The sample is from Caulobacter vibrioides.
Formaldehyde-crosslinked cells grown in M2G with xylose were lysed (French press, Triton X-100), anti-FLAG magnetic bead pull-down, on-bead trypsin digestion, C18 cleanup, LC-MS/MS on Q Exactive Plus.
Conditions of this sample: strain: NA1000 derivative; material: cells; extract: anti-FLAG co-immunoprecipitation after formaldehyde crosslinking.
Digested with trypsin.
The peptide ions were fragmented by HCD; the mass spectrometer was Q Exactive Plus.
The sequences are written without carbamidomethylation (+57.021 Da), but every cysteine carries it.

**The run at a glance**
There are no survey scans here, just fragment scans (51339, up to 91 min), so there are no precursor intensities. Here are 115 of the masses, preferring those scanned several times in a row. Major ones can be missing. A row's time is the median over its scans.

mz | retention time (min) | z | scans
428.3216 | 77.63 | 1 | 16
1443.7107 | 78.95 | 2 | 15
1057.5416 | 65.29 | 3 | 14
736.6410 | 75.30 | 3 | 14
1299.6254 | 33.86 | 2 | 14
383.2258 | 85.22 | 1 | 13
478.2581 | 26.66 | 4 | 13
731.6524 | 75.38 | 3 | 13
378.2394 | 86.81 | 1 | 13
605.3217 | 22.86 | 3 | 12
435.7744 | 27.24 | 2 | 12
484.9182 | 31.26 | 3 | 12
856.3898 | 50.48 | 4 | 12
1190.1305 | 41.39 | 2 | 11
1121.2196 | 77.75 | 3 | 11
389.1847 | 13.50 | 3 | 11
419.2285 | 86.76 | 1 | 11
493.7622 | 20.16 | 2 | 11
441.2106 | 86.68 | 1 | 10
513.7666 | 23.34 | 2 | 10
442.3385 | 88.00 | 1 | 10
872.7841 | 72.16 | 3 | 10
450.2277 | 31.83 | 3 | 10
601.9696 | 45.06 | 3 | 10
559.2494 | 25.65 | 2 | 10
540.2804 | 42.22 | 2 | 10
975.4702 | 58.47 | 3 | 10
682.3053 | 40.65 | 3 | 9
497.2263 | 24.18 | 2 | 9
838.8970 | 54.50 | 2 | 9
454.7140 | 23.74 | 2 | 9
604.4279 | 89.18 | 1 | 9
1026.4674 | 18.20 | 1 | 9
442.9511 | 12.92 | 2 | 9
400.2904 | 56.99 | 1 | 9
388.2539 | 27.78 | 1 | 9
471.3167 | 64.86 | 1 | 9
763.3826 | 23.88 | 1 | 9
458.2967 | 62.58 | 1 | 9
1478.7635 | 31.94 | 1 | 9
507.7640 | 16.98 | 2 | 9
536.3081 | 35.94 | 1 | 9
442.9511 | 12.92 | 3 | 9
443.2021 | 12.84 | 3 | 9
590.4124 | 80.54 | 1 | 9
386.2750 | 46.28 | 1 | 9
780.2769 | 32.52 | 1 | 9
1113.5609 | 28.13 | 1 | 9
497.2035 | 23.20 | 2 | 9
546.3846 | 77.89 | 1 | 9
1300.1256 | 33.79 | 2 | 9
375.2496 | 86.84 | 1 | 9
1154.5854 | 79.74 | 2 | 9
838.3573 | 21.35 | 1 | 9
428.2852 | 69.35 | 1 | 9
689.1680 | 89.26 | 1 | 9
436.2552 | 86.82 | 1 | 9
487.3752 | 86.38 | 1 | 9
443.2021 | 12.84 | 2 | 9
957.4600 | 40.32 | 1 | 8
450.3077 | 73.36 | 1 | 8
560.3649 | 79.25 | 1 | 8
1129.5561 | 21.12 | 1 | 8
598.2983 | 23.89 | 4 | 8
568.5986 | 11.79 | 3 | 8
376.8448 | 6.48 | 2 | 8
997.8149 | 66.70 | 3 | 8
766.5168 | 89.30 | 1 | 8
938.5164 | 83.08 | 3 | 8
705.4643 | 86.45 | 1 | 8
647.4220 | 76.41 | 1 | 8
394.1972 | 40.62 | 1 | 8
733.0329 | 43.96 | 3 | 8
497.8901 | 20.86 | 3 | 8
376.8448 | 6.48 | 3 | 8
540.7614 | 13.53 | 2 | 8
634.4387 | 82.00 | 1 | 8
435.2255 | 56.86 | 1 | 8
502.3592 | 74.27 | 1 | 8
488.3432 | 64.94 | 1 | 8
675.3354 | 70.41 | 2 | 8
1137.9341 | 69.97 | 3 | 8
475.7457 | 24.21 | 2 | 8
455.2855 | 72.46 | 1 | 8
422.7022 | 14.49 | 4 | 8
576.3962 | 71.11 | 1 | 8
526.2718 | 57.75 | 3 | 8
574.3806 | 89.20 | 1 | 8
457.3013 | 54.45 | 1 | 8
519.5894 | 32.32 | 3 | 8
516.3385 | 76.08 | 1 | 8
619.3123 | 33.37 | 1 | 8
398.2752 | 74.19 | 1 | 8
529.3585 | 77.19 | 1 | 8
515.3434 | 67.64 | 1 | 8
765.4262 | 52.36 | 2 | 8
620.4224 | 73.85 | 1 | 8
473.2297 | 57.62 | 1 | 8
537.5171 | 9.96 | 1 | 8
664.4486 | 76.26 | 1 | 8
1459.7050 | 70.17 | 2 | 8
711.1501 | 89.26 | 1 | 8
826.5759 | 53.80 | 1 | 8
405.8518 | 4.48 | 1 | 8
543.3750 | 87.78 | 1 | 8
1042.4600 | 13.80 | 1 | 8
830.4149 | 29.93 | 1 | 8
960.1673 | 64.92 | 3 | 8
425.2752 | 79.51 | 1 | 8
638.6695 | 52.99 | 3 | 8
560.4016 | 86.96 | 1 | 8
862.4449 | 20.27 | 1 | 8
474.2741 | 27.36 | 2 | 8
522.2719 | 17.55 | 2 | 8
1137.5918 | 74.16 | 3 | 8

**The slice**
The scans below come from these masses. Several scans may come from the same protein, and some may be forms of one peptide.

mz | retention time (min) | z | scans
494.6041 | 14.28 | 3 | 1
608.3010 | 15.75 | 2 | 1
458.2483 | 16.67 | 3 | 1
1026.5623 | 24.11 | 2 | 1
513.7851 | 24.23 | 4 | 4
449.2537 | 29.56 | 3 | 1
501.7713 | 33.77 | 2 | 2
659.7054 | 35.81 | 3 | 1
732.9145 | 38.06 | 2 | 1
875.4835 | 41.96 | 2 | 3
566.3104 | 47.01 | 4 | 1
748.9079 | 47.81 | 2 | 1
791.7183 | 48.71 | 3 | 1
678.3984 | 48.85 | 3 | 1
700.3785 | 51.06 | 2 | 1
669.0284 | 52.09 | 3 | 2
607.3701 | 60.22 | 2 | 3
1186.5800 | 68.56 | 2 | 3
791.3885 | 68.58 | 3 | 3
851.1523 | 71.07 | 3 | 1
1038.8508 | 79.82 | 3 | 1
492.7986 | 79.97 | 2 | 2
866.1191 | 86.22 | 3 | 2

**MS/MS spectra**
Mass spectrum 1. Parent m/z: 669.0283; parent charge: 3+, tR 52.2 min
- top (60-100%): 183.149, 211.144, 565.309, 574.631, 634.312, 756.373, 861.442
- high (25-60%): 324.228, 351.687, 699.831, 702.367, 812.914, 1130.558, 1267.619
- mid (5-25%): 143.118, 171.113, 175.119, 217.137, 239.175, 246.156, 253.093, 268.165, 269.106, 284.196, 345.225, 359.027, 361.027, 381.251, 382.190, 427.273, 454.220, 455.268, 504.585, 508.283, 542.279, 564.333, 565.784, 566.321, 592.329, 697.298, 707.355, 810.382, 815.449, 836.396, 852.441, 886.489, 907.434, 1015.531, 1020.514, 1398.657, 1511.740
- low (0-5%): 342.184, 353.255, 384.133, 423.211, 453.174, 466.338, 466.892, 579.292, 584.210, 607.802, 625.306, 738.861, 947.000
Leading candidate: LGIPLLMHDEALHGYVAR, probability 99%
Protein: beta-glucosidase (CCNA_03149, A0A0H3CBJ4)
Fragment ions: {"y1": 175.119, "y2": 246.156, "y3": 345.225, "y4": 508.283, "y5": 565.309, "y6": 702.367, "y6^2": 351.687, "y7": 815.449, "y8": 886.489, "y9": 1015.531, "y10": 1130.558, "y10^2": 565.784, "y11": 1267.619, "y11^2": 634.312, "y12": 1398.657, "y12^2": 699.831, "y13": 1511.740, "y13^2": 756.373, "y14^2": 812.914, "y15^2": 861.442, "y15^3": 574.631, "b2": 171.113, "b3": 284.196, "b4": 381.251, "y11-H2O^2": 625.306, "y15-H2O^2": 852.441, "a2": 143.118, "a4": 353.255, "internal-IP-CO": 183.149, "internal-IP": 211.144, "internal-HD": 253.093, "internal-GIP": 268.165, "internal-MH": 269.106, "internal-IPL": 324.228, "internal-LMH": 382.190, "internal-MHD": 384.133, "internal-HDEA": 453.174, "internal-PLLM": 455.268, "internal-PLLMH": 592.329, "internal-PLLMHD": 707.355}

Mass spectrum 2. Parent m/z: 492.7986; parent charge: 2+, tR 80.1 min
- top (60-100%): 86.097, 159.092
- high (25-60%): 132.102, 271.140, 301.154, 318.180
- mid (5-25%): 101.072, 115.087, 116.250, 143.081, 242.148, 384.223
Leading candidate: AAQLIGIWL, probability 99%
Protein: beta-glucosidase (CCNA_03149, A0A0H3CBJ4)
Fragment ions: {"y1": 132.102, "y2": 318.180, "b2": 143.081, "b3": 271.140, "b4": 384.223, "a2": 115.087, "internal-QL": 242.148, "L/I immonium": 86.097, "Q immonium": 101.072, "W immonium": 159.092}

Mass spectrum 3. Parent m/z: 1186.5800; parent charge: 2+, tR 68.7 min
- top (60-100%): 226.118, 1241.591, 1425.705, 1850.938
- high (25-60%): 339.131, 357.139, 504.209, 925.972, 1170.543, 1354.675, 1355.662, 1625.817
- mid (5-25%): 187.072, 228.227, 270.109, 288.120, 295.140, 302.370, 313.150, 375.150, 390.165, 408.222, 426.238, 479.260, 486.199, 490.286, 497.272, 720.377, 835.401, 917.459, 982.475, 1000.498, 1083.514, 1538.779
Leading candidate: DATSFPQSIALASTFDTELTEK, probability 99%
Protein: beta-glucosidase (CCNA_03149, A0A0H3CBJ4)
Fragment ions: {"y4": 490.286, "y6": 720.377, "y7": 835.401, "y8": 982.475, "y9": 1083.514, "y10": 1170.543, "y11": 1241.591, "y12": 1354.675, "y13": 1425.705, "y14": 1538.779, "y15": 1625.817, "y17": 1850.938, "y17^2": 925.972, "b2": 187.072, "b3": 288.120, "b4": 375.150, "y17-NH3^2": 917.459, "b3-H2O": 270.109, "b4-H2O": 357.139, "b5-H2O": 504.209, "internal-PQ": 226.118, "internal-PQS-H2O": 295.140, "internal-PQS": 313.150, "internal-PQSIA": 497.272}

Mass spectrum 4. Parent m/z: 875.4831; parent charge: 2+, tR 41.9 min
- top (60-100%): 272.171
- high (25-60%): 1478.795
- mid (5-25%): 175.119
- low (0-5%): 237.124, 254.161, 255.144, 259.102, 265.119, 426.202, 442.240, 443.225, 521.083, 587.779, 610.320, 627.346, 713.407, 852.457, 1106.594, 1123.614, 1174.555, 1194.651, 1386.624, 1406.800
Leading candidate: GSNLALAPVVDVARDPR, probability 90%
Protein: beta-glucosidase (CCNA_03149, A0A0H3CBJ4)
Fragment ions: {"y1": 175.119, "y2": 272.171, "y6": 713.407, "y10": 1123.614, "y11": 1194.651, "b3": 259.102, "b5": 443.225, "b7": 627.346, "b15": 1478.795, "y2-H2O": 254.161, "y2-NH3": 255.144, "y10-NH3": 1106.594, "b5-NH3": 426.202, "b7-NH3": 610.320, "internal-DVAR": 442.240}

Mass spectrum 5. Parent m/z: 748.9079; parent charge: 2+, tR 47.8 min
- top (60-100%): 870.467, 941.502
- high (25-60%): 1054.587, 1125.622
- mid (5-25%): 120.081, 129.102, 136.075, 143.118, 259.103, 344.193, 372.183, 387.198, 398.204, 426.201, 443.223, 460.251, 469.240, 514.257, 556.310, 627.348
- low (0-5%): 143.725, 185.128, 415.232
Relative to scan 4, this peptide measures about 253.15 Da lighter. Shared peaks include scan 4's b3, b5 and b7. Shifted by that mass: that scan's y6 to 460.251 (y4 here), y10 to 870.467 (y8 here), y11 to 941.502 (y9 here).
Leading candidate: GSNLALAPVVDVARD, probability 90%
Protein: beta-glucosidase (CCNA_03149, A0A0H3CBJ4)
Fragment ions: {"y4": 460.251, "y8": 870.467, "y9": 941.502, "y10": 1054.587, "y11": 1125.622, "b3": 259.103, "b4": 372.183, "b5": 443.223, "b6": 556.310, "b7": 627.348, "b5-NH3": 426.201, "a4": 344.193, "a5": 415.232, "internal-LA": 185.128}

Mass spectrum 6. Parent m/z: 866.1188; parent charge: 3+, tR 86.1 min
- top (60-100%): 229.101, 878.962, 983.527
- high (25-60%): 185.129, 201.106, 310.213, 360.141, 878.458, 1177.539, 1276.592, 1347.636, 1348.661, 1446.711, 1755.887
Leading candidate: ALSPMMPLPLVVAVLDSEDEKEGR, probability 90%
Protein: DUF1353 domain-containing protein (CCNA_00582, A0A0H3C5T5)
Fragment ions: {"y10": 1177.539, "y11": 1276.592, "y12": 1347.636, "y13": 1446.711, "y16": 1755.887, "y16^2": 878.458, "y18^2": 983.527, "b2": 185.129, "internal-PM-CO": 201.106, "internal-PM": 229.101, "internal-PLV": 310.213, "internal-PMM": 360.141}

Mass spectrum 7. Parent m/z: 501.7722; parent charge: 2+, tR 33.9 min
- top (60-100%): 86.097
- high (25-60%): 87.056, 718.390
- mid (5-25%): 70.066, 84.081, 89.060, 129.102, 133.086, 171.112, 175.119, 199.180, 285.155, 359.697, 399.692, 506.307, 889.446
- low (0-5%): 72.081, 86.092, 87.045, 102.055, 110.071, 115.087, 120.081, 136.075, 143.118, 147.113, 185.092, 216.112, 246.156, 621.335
Leading candidate: LGNPDFLAR, probability 99%
Protein: Valine--tRNA ligase (valS, Q9A8N3)
Fragment ions: {"y1": 175.119, "y2": 246.156, "y4": 506.307, "y5": 621.335, "y6": 718.390, "y6^2": 359.697, "y8": 889.446, "b2": 171.112, "b3": 285.155, "a2": 143.118, "P immonium": 70.066, "L/I immonium": 86.097, "N immonium": 87.056, "F immonium": 120.081}

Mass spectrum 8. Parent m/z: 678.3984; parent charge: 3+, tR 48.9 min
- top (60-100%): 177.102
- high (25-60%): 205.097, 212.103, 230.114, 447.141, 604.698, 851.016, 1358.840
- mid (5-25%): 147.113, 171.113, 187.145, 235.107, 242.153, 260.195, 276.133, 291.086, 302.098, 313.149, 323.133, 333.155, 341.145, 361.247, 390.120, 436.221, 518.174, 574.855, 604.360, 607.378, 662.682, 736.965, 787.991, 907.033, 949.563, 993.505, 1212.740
Leading candidate: GFQGATLPLAKDKVFVTLK, probability 99%
Protein: beta-glucosidase (CCNA_03149, A0A0H3CBJ4)
Fragment ions: {"y1": 147.113, "y2": 260.195, "y3": 361.247, "y5": 607.378, "y8": 949.563, "y10^2": 574.855, "y12": 1358.840, "y16^2": 851.016, "b2": 205.097, "b3": 333.155, "a2": 177.102, "internal-GAT-H2O": 212.103, "internal-GAT": 230.114, "internal-FQ": 276.133}

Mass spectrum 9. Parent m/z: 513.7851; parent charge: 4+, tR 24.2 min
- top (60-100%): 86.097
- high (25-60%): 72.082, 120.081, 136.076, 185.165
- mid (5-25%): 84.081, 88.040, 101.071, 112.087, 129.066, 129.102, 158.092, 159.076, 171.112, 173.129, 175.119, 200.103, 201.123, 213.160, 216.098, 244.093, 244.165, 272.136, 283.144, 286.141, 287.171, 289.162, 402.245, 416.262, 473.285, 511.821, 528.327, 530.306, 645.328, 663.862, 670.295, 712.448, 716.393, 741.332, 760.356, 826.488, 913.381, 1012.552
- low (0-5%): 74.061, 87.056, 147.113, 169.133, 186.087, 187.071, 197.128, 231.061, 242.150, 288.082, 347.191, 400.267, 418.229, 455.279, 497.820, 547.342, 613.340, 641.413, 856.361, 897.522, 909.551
Leading candidate: KGAKPVTVIGAAAGADDGAINR, probability 90%
Protein: beta-glucosidase (CCNA_03149, A0A0H3CBJ4)
Fragment ions: {"y1": 175.119, "y2": 289.162, "y3": 402.245, "y4": 473.285, "y5": 530.306, "y6": 645.328, "y7": 760.356, "b11^2": 511.821, "b12^2": 547.342, "y1-NH3": 158.092, "y2-NH3": 272.136, "b3-H2O^2": 120.081, "internal-GA-CO": 101.071, "internal-GA": 129.066, "internal-AD-CO": 159.076, "internal-PV-CO": 169.133, "internal-IG": 171.112, "internal-VT-CO": 173.129, "internal-AD": 187.071, "internal-PV": 197.128, "internal-GAA": 200.103, "internal-VT": 201.123, "internal-DD": 231.061, "internal-IGA": 242.150, "internal-GAD": 244.093, "internal-DDG": 288.082, "V immonium": 72.082, "T immonium": 74.061, "K-NH3 immonium": 84.081, "L/I immonium": 86.097, "N immonium": 87.056, "D immonium": 88.040, "R-NH3 immonium": 112.087}
Likely also present: VLTGGVDANALQRPK/3 at m/z 513.63, with y1 147.113, b2 213.160, y2 244.165, y3 400.267, y4 528.327, y5 641.413, y6 712.448, y7 826.488, y8 897.522, y9 1012.552

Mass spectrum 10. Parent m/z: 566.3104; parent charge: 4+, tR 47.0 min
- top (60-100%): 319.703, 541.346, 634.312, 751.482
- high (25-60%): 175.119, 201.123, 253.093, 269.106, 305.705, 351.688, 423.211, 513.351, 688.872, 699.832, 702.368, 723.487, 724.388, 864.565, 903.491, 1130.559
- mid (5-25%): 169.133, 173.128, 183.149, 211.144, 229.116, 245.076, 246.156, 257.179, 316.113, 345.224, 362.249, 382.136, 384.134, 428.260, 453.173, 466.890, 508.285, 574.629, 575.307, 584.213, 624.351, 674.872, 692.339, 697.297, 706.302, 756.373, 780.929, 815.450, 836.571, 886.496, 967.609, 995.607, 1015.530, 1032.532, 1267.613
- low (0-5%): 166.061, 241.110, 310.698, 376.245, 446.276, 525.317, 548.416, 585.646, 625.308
Against scan 1, the neutral mass is about 257.15 Da heavier. Recurring here: that scan's y8, y9, y10, y11, y11^2, y12^2, y13^2 and y15^3. Shifted by that mass: that scan's b2 to 428.260 (b4 here), b3 to 541.346 (b5 here).
Leading candidate: TRLGIPLLMHDEALHGYVAR, probability 99%
Protein: beta-glucosidase (CCNA_03149, A0A0H3CBJ4)
Fragment ions: {"y1": 175.119, "y2": 246.156, "y3": 345.224, "y4": 508.285, "y6": 702.368, "y6^2": 351.688, "y7": 815.450, "y8": 886.496, "y9": 1015.530, "y10": 1130.559, "y11": 1267.613, "y11^2": 634.312, "y11^3": 423.211, "y12^2": 699.832, "y12^3": 466.890, "y13^2": 756.373, "y15^3": 574.629, "b4": 428.260, "b5": 541.346, "b6^2": 319.703, "b7": 751.482, "b7^2": 376.245, "b8": 864.565, "b9": 995.607, "b11^2": 624.351, "b12^2": 688.872, "b13^2": 724.388, "b14^2": 780.929, "b16^3": 585.646, "y11-H2O^2": 625.308, "b6-H2O^2": 310.698, "a5": 513.351, "a7": 723.487, "a8": 836.571, "a9": 967.609, "internal-IP-CO": 183.149, "internal-IP": 211.144, "internal-MH-CO": 241.110, "internal-DE": 245.076, "internal-HD": 253.093, "internal-MH": 269.106, "internal-DEA": 316.113, "internal-HDE": 382.136, "internal-MHD": 384.134, "internal-HDEA": 453.173}

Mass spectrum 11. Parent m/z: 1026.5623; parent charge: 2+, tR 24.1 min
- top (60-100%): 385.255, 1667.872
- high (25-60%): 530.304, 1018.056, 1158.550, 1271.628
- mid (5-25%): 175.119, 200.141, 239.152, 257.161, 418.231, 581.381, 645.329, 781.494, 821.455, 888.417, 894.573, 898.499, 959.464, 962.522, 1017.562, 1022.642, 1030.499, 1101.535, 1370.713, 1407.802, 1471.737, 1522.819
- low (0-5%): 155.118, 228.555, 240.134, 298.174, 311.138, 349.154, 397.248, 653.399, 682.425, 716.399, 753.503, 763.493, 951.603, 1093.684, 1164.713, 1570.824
Same neutral mass as scan 9, at another charge and at about the same time. Recurring here: that scan's y1, y5 and y6.
Leading candidate: KGAKPVTVIGAAAGADDGAINR, probability 99%
Protein: beta-glucosidase (CCNA_03149, A0A0H3CBJ4)
Fragment ions: {"y1": 175.119, "y5": 530.304, "y6": 645.329, "y9": 888.417, "y10": 959.464, "y11": 1030.499, "y12": 1101.535, "y13": 1158.550, "y14": 1271.628, "y15": 1370.713, "y16": 1471.737, "y17": 1570.824, "y18": 1667.872, "y19^2": 898.499, "y21^2": 962.522, "b3": 257.161, "b4": 385.255, "b6": 581.381, "b7": 682.425, "b8": 781.494, "b9": 894.573, "b10": 951.603, "b11": 1022.642, "b12": 1093.684, "b13": 1164.713, "b16": 1407.802, "b17": 1522.819, "b3-H2O": 239.152, "b3-NH3": 240.134, "b8-H2O": 763.493, "a8": 753.503, "precursor-H2O^2": 1017.562, "precursor-NH3^2": 1018.056, "internal-AK": 200.141, "internal-PVTV": 397.248}

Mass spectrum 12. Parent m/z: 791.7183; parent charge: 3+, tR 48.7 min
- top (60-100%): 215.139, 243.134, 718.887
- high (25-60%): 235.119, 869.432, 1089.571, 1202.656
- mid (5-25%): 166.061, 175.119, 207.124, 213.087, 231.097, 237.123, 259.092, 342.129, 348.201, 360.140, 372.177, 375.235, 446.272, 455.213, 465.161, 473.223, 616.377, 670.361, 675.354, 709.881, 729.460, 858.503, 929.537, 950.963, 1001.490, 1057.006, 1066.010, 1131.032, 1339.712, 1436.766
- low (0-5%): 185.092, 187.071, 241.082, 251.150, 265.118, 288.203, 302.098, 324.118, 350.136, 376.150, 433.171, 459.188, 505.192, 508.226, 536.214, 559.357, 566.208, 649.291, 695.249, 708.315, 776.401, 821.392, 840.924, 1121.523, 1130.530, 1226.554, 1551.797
Leading candidate: IEETYGEDPHLCAEIGLASIR, probability 99%
Protein: beta-glucosidase (CCNA_03149, A0A0H3CBJ4)
Fragment ions: {"y1": 175.119, "y2": 288.203, "y3": 375.235, "y4": 446.272, "y5": 559.357, "y6": 616.377, "y7": 729.460, "y8": 858.503, "y9": 929.537, "y10": 1089.571, "y11": 1202.656, "y12": 1339.712, "y12^2": 670.361, "y13": 1436.766, "y13^2": 718.887, "y14": 1551.797, "y14^2": 776.401, "y15^2": 840.924, "y16^2": 869.432, "y17^2": 950.963, "y18^2": 1001.490, "y19^2": 1066.010, "y20^2": 1130.530, "b2": 243.134, "b3": 372.177, "b4": 473.223, "y13-H2O^2": 709.881, "y19-H2O^2": 1057.006, "y20-H2O^2": 1121.523, "b4-H2O": 455.213, "a2": 215.139, "internal-DP-CO": 185.092, "internal-GE": 187.071, "internal-PH-CO": 207.124, "internal-DP": 213.087, "internal-ET": 231.097, "internal-PH": 235.119, "internal-TY-CO": 237.123, "internal-EE-H2O": 241.082, "internal-HL": 251.150, "internal-EE": 259.092, "internal-TY": 265.118, "internal-GED": 302.098, "internal-EDP-H2O": 324.118, "internal-EDP": 342.129, "internal-PHL": 348.201, "internal-YGE": 350.136, "internal-EET": 360.140, "internal-YGED": 465.161, "internal-PHLCAE": 708.315, "y20^2 isotope": 1131.032}

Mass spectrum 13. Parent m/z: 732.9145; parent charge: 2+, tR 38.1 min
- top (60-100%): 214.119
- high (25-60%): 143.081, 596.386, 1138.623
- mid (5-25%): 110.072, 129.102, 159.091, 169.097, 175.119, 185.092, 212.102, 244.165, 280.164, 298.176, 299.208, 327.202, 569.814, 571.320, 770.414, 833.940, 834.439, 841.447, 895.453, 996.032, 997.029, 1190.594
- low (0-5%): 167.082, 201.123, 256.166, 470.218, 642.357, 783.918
Leading candidate: AAALPSLAQAAGQAPK, probability 99%
Protein: beta-glucosidase (CCNA_03149, A0A0H3CBJ4)
Fragment ions: {"y2": 244.165, "y6": 571.320, "y7": 642.357, "y8": 770.414, "y9": 841.447, "y12": 1138.623, "y12^2": 569.814, "b2": 143.081, "b3": 214.119, "b4": 327.202, "y1-H2O": 129.102, "y3-NH3": 298.176, "a4": 299.208, "internal-PS-H2O": 167.082, "internal-AP": 169.097, "internal-PS": 185.092, "internal-SL": 201.123, "internal-AAL": 256.166}

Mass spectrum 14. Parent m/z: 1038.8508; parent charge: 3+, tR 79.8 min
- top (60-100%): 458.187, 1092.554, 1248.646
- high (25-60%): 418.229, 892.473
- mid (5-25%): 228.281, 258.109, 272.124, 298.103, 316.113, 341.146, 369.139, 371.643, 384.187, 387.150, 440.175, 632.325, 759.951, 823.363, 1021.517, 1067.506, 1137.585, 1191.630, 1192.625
Leading candidate: EADAAPAGSAPVVMGEATGALGVAEFIDVAAEK, probability 90%
Protein: Valine--tRNA ligase (valS, Q9A8N3)
Fragment ions: {"y4": 418.229, "y6": 632.325, "y8": 892.473, "y9": 1021.517, "y10": 1092.554, "y11": 1191.630, "y12": 1248.646, "y23^2": 1137.585, "b3": 316.113, "b4": 387.150, "b5": 458.187, "b3-H2O": 298.103, "b4-H2O": 369.139, "b5-H2O": 440.175, "b10-H2O": 823.363, "internal-ADA": 258.109, "internal-AAE": 272.124, "internal-PAGSA": 384.187, "y11 isotope": 1192.625}

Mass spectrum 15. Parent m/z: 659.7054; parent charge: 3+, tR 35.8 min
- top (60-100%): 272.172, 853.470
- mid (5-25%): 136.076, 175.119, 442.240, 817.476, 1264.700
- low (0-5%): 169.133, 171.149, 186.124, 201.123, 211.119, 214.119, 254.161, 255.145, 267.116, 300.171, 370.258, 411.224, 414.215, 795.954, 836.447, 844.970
Leading candidate: ARGSNLALAPVVDVARDPR, probability 90%
Protein: beta-glucosidase (CCNA_03149, A0A0H3CBJ4)
Fragment ions: {"y1": 175.119, "y2": 272.172, "b13": 1264.700, "b16^2": 795.954, "b17^2": 853.470, "y2-H2O": 254.161, "y2-NH3": 255.145, "b2-NH3": 211.119, "internal-PVVD": 411.224, "internal-DVAR": 442.240}

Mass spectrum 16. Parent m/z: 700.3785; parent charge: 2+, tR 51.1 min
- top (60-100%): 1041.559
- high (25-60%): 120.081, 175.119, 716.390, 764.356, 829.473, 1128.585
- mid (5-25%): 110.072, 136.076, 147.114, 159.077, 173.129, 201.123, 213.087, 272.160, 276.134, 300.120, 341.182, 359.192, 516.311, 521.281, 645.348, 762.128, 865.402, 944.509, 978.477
Leading candidate: TGLSPDIAEVIER, probability 99%
Protein: Isoprenyl transferase (uppS, Q9A707)
Fragment ions: {"y1": 175.119, "y4": 516.311, "y5": 645.348, "y6": 716.390, "y7": 829.473, "y8": 944.509, "y9": 1041.559, "y9^2": 521.281, "y10": 1128.585, "b2": 159.077, "b3": 272.160, "b4": 359.192, "b4-H2O": 341.182, "internal-LS-CO": 173.129, "internal-LS": 201.123, "internal-PD": 213.087, "internal-SPD": 300.120}

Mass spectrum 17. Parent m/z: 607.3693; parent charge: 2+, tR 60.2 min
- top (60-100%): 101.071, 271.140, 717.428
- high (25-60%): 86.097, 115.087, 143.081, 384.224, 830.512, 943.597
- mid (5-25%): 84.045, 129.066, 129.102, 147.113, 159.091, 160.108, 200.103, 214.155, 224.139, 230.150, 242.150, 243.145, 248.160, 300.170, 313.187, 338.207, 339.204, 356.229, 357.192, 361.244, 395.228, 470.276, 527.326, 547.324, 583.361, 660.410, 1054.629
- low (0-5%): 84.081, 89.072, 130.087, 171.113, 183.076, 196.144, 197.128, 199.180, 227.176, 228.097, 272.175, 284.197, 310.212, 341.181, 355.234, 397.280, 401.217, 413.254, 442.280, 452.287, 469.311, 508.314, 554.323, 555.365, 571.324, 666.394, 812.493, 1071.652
Against scan 2, this peptide measures about 229.14 Da heavier. Recurring here: scan 2's b2, b3 and b4. Moved by the same mass: scan 2's y1 to 361.244 (y3 here), y2 to 547.324 (y4 here).
Leading candidate: AAQLIGIWLTK, probability 99%
Protein: beta-glucosidase (CCNA_03149, A0A0H3CBJ4)
Fragment ions: {"y1": 147.113, "y2": 248.160, "y3": 361.244, "y4": 547.324, "y5": 660.410, "y6": 717.428, "y7": 830.512, "y8": 943.597, "y9": 1071.652, "b2": 143.081, "b3": 271.140, "b4": 384.224, "b6": 554.323, "y1-H2O": 129.102, "y1-NH3": 130.087, "y2-H2O": 230.150, "y9-NH3": 1054.629, "y9-H2O^2": 527.326, "a2": 115.087, "a3": 243.145, "a4": 356.229, "internal-IG": 171.113, "internal-LI-CO": 199.180, "internal-AQ": 200.103, "internal-QL-CO": 214.155, "internal-LI": 227.176, "internal-QL": 242.150, "internal-IW-CO": 272.175, "internal-LIG": 284.197, "internal-IW": 300.170, "internal-AQL": 313.187, "internal-QLI": 355.234, "internal-GIW": 357.192, "internal-LIGI": 397.280, "internal-WLT": 401.217, "internal-IWL": 413.254, "internal-IGIW": 470.276, "Q-NH3 immonium": 84.045, "K-NH3 immonium": 84.081, "L/I immonium": 86.097, "Q immonium": 101.071, "W immonium": 159.091}

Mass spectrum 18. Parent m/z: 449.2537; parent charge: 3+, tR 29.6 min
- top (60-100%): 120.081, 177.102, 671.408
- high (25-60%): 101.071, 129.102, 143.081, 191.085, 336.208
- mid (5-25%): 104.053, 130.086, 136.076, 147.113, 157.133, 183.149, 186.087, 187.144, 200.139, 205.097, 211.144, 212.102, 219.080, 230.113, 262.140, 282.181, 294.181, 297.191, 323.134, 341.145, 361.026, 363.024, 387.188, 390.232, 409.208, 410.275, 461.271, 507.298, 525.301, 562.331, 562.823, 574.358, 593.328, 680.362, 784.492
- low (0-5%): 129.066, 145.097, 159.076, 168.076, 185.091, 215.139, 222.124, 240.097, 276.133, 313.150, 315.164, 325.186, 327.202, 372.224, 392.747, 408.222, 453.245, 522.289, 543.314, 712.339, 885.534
Against scan 8, this peptide measures about 687.43 Da lighter. Shared peaks include that scan's b2 and y1. Shifted by that mass, divided by the ion's charge: that scan's y12 to 671.408 (y6 here), y16^2 to 507.298 (y10^2 here).
Leading candidate: GFQGATLPLAKDK, probability 99%
Protein: beta-glucosidase (CCNA_03149, A0A0H3CBJ4)
Fragment ions: {"y1": 147.113, "y2": 262.140, "y3": 390.232, "y4": 461.271, "y5": 574.358, "y6": 671.408, "y6^2": 336.208, "y7": 784.492, "y7^2": 392.747, "y8": 885.534, "y10^2": 507.298, "b2": 205.097, "y1-H2O": 129.102, "y1-NH3": 130.086, "y3-H2O": 372.224, "y6-H2O^2": 327.202, "y11-H2O^2": 562.331, "y11-NH3^2": 562.823, "a2": 177.102, "internal-GA": 129.066, "internal-LP-CO": 183.149, "internal-QG": 186.087, "internal-TL-CO": 187.144, "internal-AK": 200.139, "internal-LP": 211.144, "internal-GAT-H2O": 212.102, "internal-TL": 215.139, "internal-GAT": 230.113, "internal-FQ": 276.133, "internal-PLA": 282.181, "internal-AKD": 315.164, "internal-PLAK": 410.275, "internal-PLAKD": 525.301, "Q immonium": 101.071, "F immonium": 120.081}
Likely also present: SMSAIDFK/2 at m/z 449.72, with b2 219.080, y2 294.181, y3 409.208, y4 522.289, y5 593.328, y6 680.362

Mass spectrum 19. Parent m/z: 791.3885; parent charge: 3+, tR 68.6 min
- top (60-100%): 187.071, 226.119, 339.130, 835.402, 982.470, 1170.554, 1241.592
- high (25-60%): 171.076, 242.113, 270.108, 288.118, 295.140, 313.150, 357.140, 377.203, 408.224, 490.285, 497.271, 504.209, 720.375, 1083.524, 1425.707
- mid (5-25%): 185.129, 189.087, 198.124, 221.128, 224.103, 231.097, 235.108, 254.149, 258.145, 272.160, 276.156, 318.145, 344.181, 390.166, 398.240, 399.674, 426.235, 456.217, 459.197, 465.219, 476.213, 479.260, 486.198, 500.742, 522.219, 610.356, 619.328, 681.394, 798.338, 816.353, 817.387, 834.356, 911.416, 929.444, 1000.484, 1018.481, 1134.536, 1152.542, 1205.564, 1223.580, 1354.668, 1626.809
The same neutral mass as scan 3, in a different charge state and at about the same time. Shared peaks include that scan's y6, y7, y8, y9, y10, y11, y12 and y13.
Leading candidate: DATSFPQSIALASTFDTELTEK, probability 99%
Protein: beta-glucosidase (CCNA_03149, A0A0H3CBJ4)
Fragment ions: {"y2": 276.156, "y3": 377.203, "y4": 490.285, "y5": 619.328, "y6": 720.375, "y7": 835.402, "y8": 982.470, "y9": 1083.524, "y10": 1170.554, "y11": 1241.592, "y12": 1354.668, "y13": 1425.707, "b2": 187.071, "b3": 288.118, "b5": 522.219, "b8": 834.356, "b10": 1018.481, "y2-H2O": 258.145, "y7-H2O": 817.387, "y10-H2O": 1152.542, "y11-H2O": 1223.580, "b3-H2O": 270.108, "b4-H2O": 357.140, "b5-H2O": 504.209, "b8-H2O": 816.353, "internal-TS-H2O": 171.076, "internal-IA": 185.129, "internal-TS": 189.087, "internal-PQ-CO": 198.124, "internal-PQ": 226.119, "internal-TE": 231.097, "internal-SF": 235.108, "internal-SIA-H2O": 254.149, "internal-SIA": 272.160, "internal-PQS-H2O": 295.140, "internal-PQS": 313.150, "internal-TEL": 344.181, "internal-PQSI": 426.235, "internal-PQSIA": 497.271, "internal-PQSIAL": 610.356}

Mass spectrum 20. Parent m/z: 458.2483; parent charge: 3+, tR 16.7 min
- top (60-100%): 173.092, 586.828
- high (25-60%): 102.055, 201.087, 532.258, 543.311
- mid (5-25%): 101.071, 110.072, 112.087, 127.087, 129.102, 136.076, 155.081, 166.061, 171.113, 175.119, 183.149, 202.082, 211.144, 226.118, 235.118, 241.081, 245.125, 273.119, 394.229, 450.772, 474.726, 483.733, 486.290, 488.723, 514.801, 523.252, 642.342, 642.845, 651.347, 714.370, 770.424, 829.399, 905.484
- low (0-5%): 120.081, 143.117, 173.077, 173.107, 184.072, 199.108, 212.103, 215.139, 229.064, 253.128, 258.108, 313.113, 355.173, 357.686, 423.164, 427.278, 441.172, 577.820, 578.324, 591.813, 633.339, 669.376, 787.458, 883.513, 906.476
Leading candidate: AESGGAITNQLRR, probability 99%
Protein: Valine--tRNA ligase (valS, Q9A8N3)
Fragment ions: {"y1": 175.119, "y6": 787.458, "y6^2": 394.229, "y7^2": 450.772, "y8^2": 486.290, "y9^2": 514.801, "y10^2": 543.311, "y11^2": 586.828, "y12^2": 651.347, "b2": 201.087, "y3-NH3": 427.278, "y5-NH3": 669.376, "y6-NH3": 770.424, "y7-NH3": 883.513, "y11-H2O^2": 577.820, "y12-H2O^2": 642.342, "a2": 173.092, "internal-SGG-H2O": 184.072, "internal-SGG": 202.082, "internal-IT": 215.139, "internal-SGGA": 273.119, "Q immonium": 101.071, "E immonium": 102.055, "R-NH3 immonium": 112.087, "y12-H2O^2 isotope": 642.845}

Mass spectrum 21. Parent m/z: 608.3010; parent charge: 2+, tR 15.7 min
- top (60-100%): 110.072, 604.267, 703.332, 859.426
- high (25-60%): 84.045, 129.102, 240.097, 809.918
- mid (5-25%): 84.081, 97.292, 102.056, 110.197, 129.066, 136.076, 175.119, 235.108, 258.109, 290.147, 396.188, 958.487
Leading candidate: EQVGVVAQDDR, probability 99%
Protein: Type I secretion protein CdzA, transmembrane ATPase/peptidase (cdzA, A0A0H3C646)
Fragment ions: {"y1": 175.119, "y2": 290.147, "y5": 604.267, "y6": 703.332, "y8": 859.426, "y9": 958.487, "b2": 258.109, "b2-H2O": 240.097, "b4-H2O": 396.188, "a1": 102.056, "E-H2O immonium": 84.045}

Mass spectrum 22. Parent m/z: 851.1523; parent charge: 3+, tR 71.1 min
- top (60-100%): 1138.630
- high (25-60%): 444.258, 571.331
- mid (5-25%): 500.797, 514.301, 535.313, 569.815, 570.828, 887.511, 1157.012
Relative to scan 13, this peptide measures about 1086.62 Da heavier. Shared peaks include scan 13's y6, y12 and y12^2.
Leading candidate: RLFGASLAALSAAALPSLAQAAGQAPK, probability 60%
Protein: beta-glucosidase (CCNA_03149, A0A0H3CBJ4), if the peptide is right
Fragment ions: {"y6": 571.331, "y12": 1138.630, "y12^2": 569.815, "b9": 887.511, "b9^2": 444.258, "b10^2": 500.797, "b11-H2O^2": 535.313, "b12-H2O^2": 570.828}

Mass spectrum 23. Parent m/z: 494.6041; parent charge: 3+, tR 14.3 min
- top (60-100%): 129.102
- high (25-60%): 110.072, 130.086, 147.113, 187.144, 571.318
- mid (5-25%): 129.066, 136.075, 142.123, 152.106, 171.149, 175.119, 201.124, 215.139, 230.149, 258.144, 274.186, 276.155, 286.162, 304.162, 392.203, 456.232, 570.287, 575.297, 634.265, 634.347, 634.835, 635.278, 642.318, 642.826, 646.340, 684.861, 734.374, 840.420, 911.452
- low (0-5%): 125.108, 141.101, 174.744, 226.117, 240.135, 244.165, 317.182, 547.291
Leading candidate: LTKDIAGHAGEIEK, probability 99%
Protein: Valine--tRNA ligase (valS, Q9A8N3)
Fragment ions: {"y1": 147.113, "y2": 276.155, "y5": 575.297, "y6": 646.340, "y7^2": 392.203, "y8": 840.420, "y9": 911.452, "y9^2": 456.232, "y11^2": 570.287, "y13^2": 684.861, "b2": 215.139, "y1-H2O": 129.102, "y1-NH3": 130.086, "y2-H2O": 258.144, "a2": 187.144, "internal-AG": 129.066, "internal-TK": 230.149, "H immonium": 110.072}

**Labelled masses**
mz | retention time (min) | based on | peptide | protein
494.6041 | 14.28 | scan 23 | LTKDIAGHAGEIEK | valS
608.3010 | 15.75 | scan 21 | EQVGVVAQDDR | cdzA
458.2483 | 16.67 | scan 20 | AESGGAITNQLRR | valS
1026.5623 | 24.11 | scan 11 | KGAKPVTVIGAAAGADDGAINR | beta-glucosidase (A0A0H3CBJ4)
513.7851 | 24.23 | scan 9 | KGAKPVTVIGAAAGADDGAINR | beta-glucosidase (A0A0H3CBJ4)
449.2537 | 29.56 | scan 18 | GFQGATLPLAKDK | beta-glucosidase (A0A0H3CBJ4)
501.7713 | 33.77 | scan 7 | LGNPDFLAR | valS
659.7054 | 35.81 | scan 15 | ARGSNLALAPVVDVARDPR | beta-glucosidase (A0A0H3CBJ4)
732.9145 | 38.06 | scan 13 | AAALPSLAQAAGQAPK | beta-glucosidase (A0A0H3CBJ4)
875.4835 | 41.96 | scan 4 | GSNLALAPVVDVARDPR | beta-glucosidase (A0A0H3CBJ4)
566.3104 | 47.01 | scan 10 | TRLGIPLLMHDEALHGYVAR | beta-glucosidase (A0A0H3CBJ4)
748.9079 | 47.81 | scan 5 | GSNLALAPVVDVARD | beta-glucosidase (A0A0H3CBJ4)
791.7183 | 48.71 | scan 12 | IEETYGEDPHLCAEIGLASIR | beta-glucosidase (A0A0H3CBJ4)
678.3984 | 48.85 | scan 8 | GFQGATLPLAKDKVFVTLK | beta-glucosidase (A0A0H3CBJ4)
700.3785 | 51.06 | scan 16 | TGLSPDIAEVIER | uppS
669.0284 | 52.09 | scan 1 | LGIPLLMHDEALHGYVAR | beta-glucosidase (A0A0H3CBJ4)
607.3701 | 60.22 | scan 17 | AAQLIGIWLTK | beta-glucosidase (A0A0H3CBJ4)
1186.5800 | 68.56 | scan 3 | DATSFPQSIALASTFDTELTEK | beta-glucosidase (A0A0H3CBJ4)
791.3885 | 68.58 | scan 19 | DATSFPQSIALASTFDTELTEK | beta-glucosidase (A0A0H3CBJ4)
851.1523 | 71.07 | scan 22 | RLFGASLAALSAAALPSLAQAAGQAPK (uncertain) | beta-glucosidase (A0A0H3CBJ4), if the peptide is right
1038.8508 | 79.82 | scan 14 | EADAAPAGSAPVVMGEATGALGVAEFIDVAAEK | valS
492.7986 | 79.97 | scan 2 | AAQLIGIWL | beta-glucosidase (A0A0H3CBJ4)
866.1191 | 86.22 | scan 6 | ALSPMMPLPLVVAVLDSEDEKEGR | DUF1353 domain-containing protein (A0A0H3C5T5)

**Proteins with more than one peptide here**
- Scans 1, 2, 3, 4, 5, 8, 9, 10, 11, 12, 13, 15, 17, 18 and 19: 13 peptides of beta-glucosidase (CCNA_03149, A0A0H3CBJ4). These scans cover residues 19-34, 66-76, 109-130, 150-191, 202-220 and 224-263 of its 806 residues. Scan 22 may belong here too.
- Scans 7, 14, 20 and 23: 4 peptides of Valine--tRNA ligase (valS, Q9A8N3). These scans cover residues 120-132, 811-843, 846-859 and 864-872 of its 906 residues.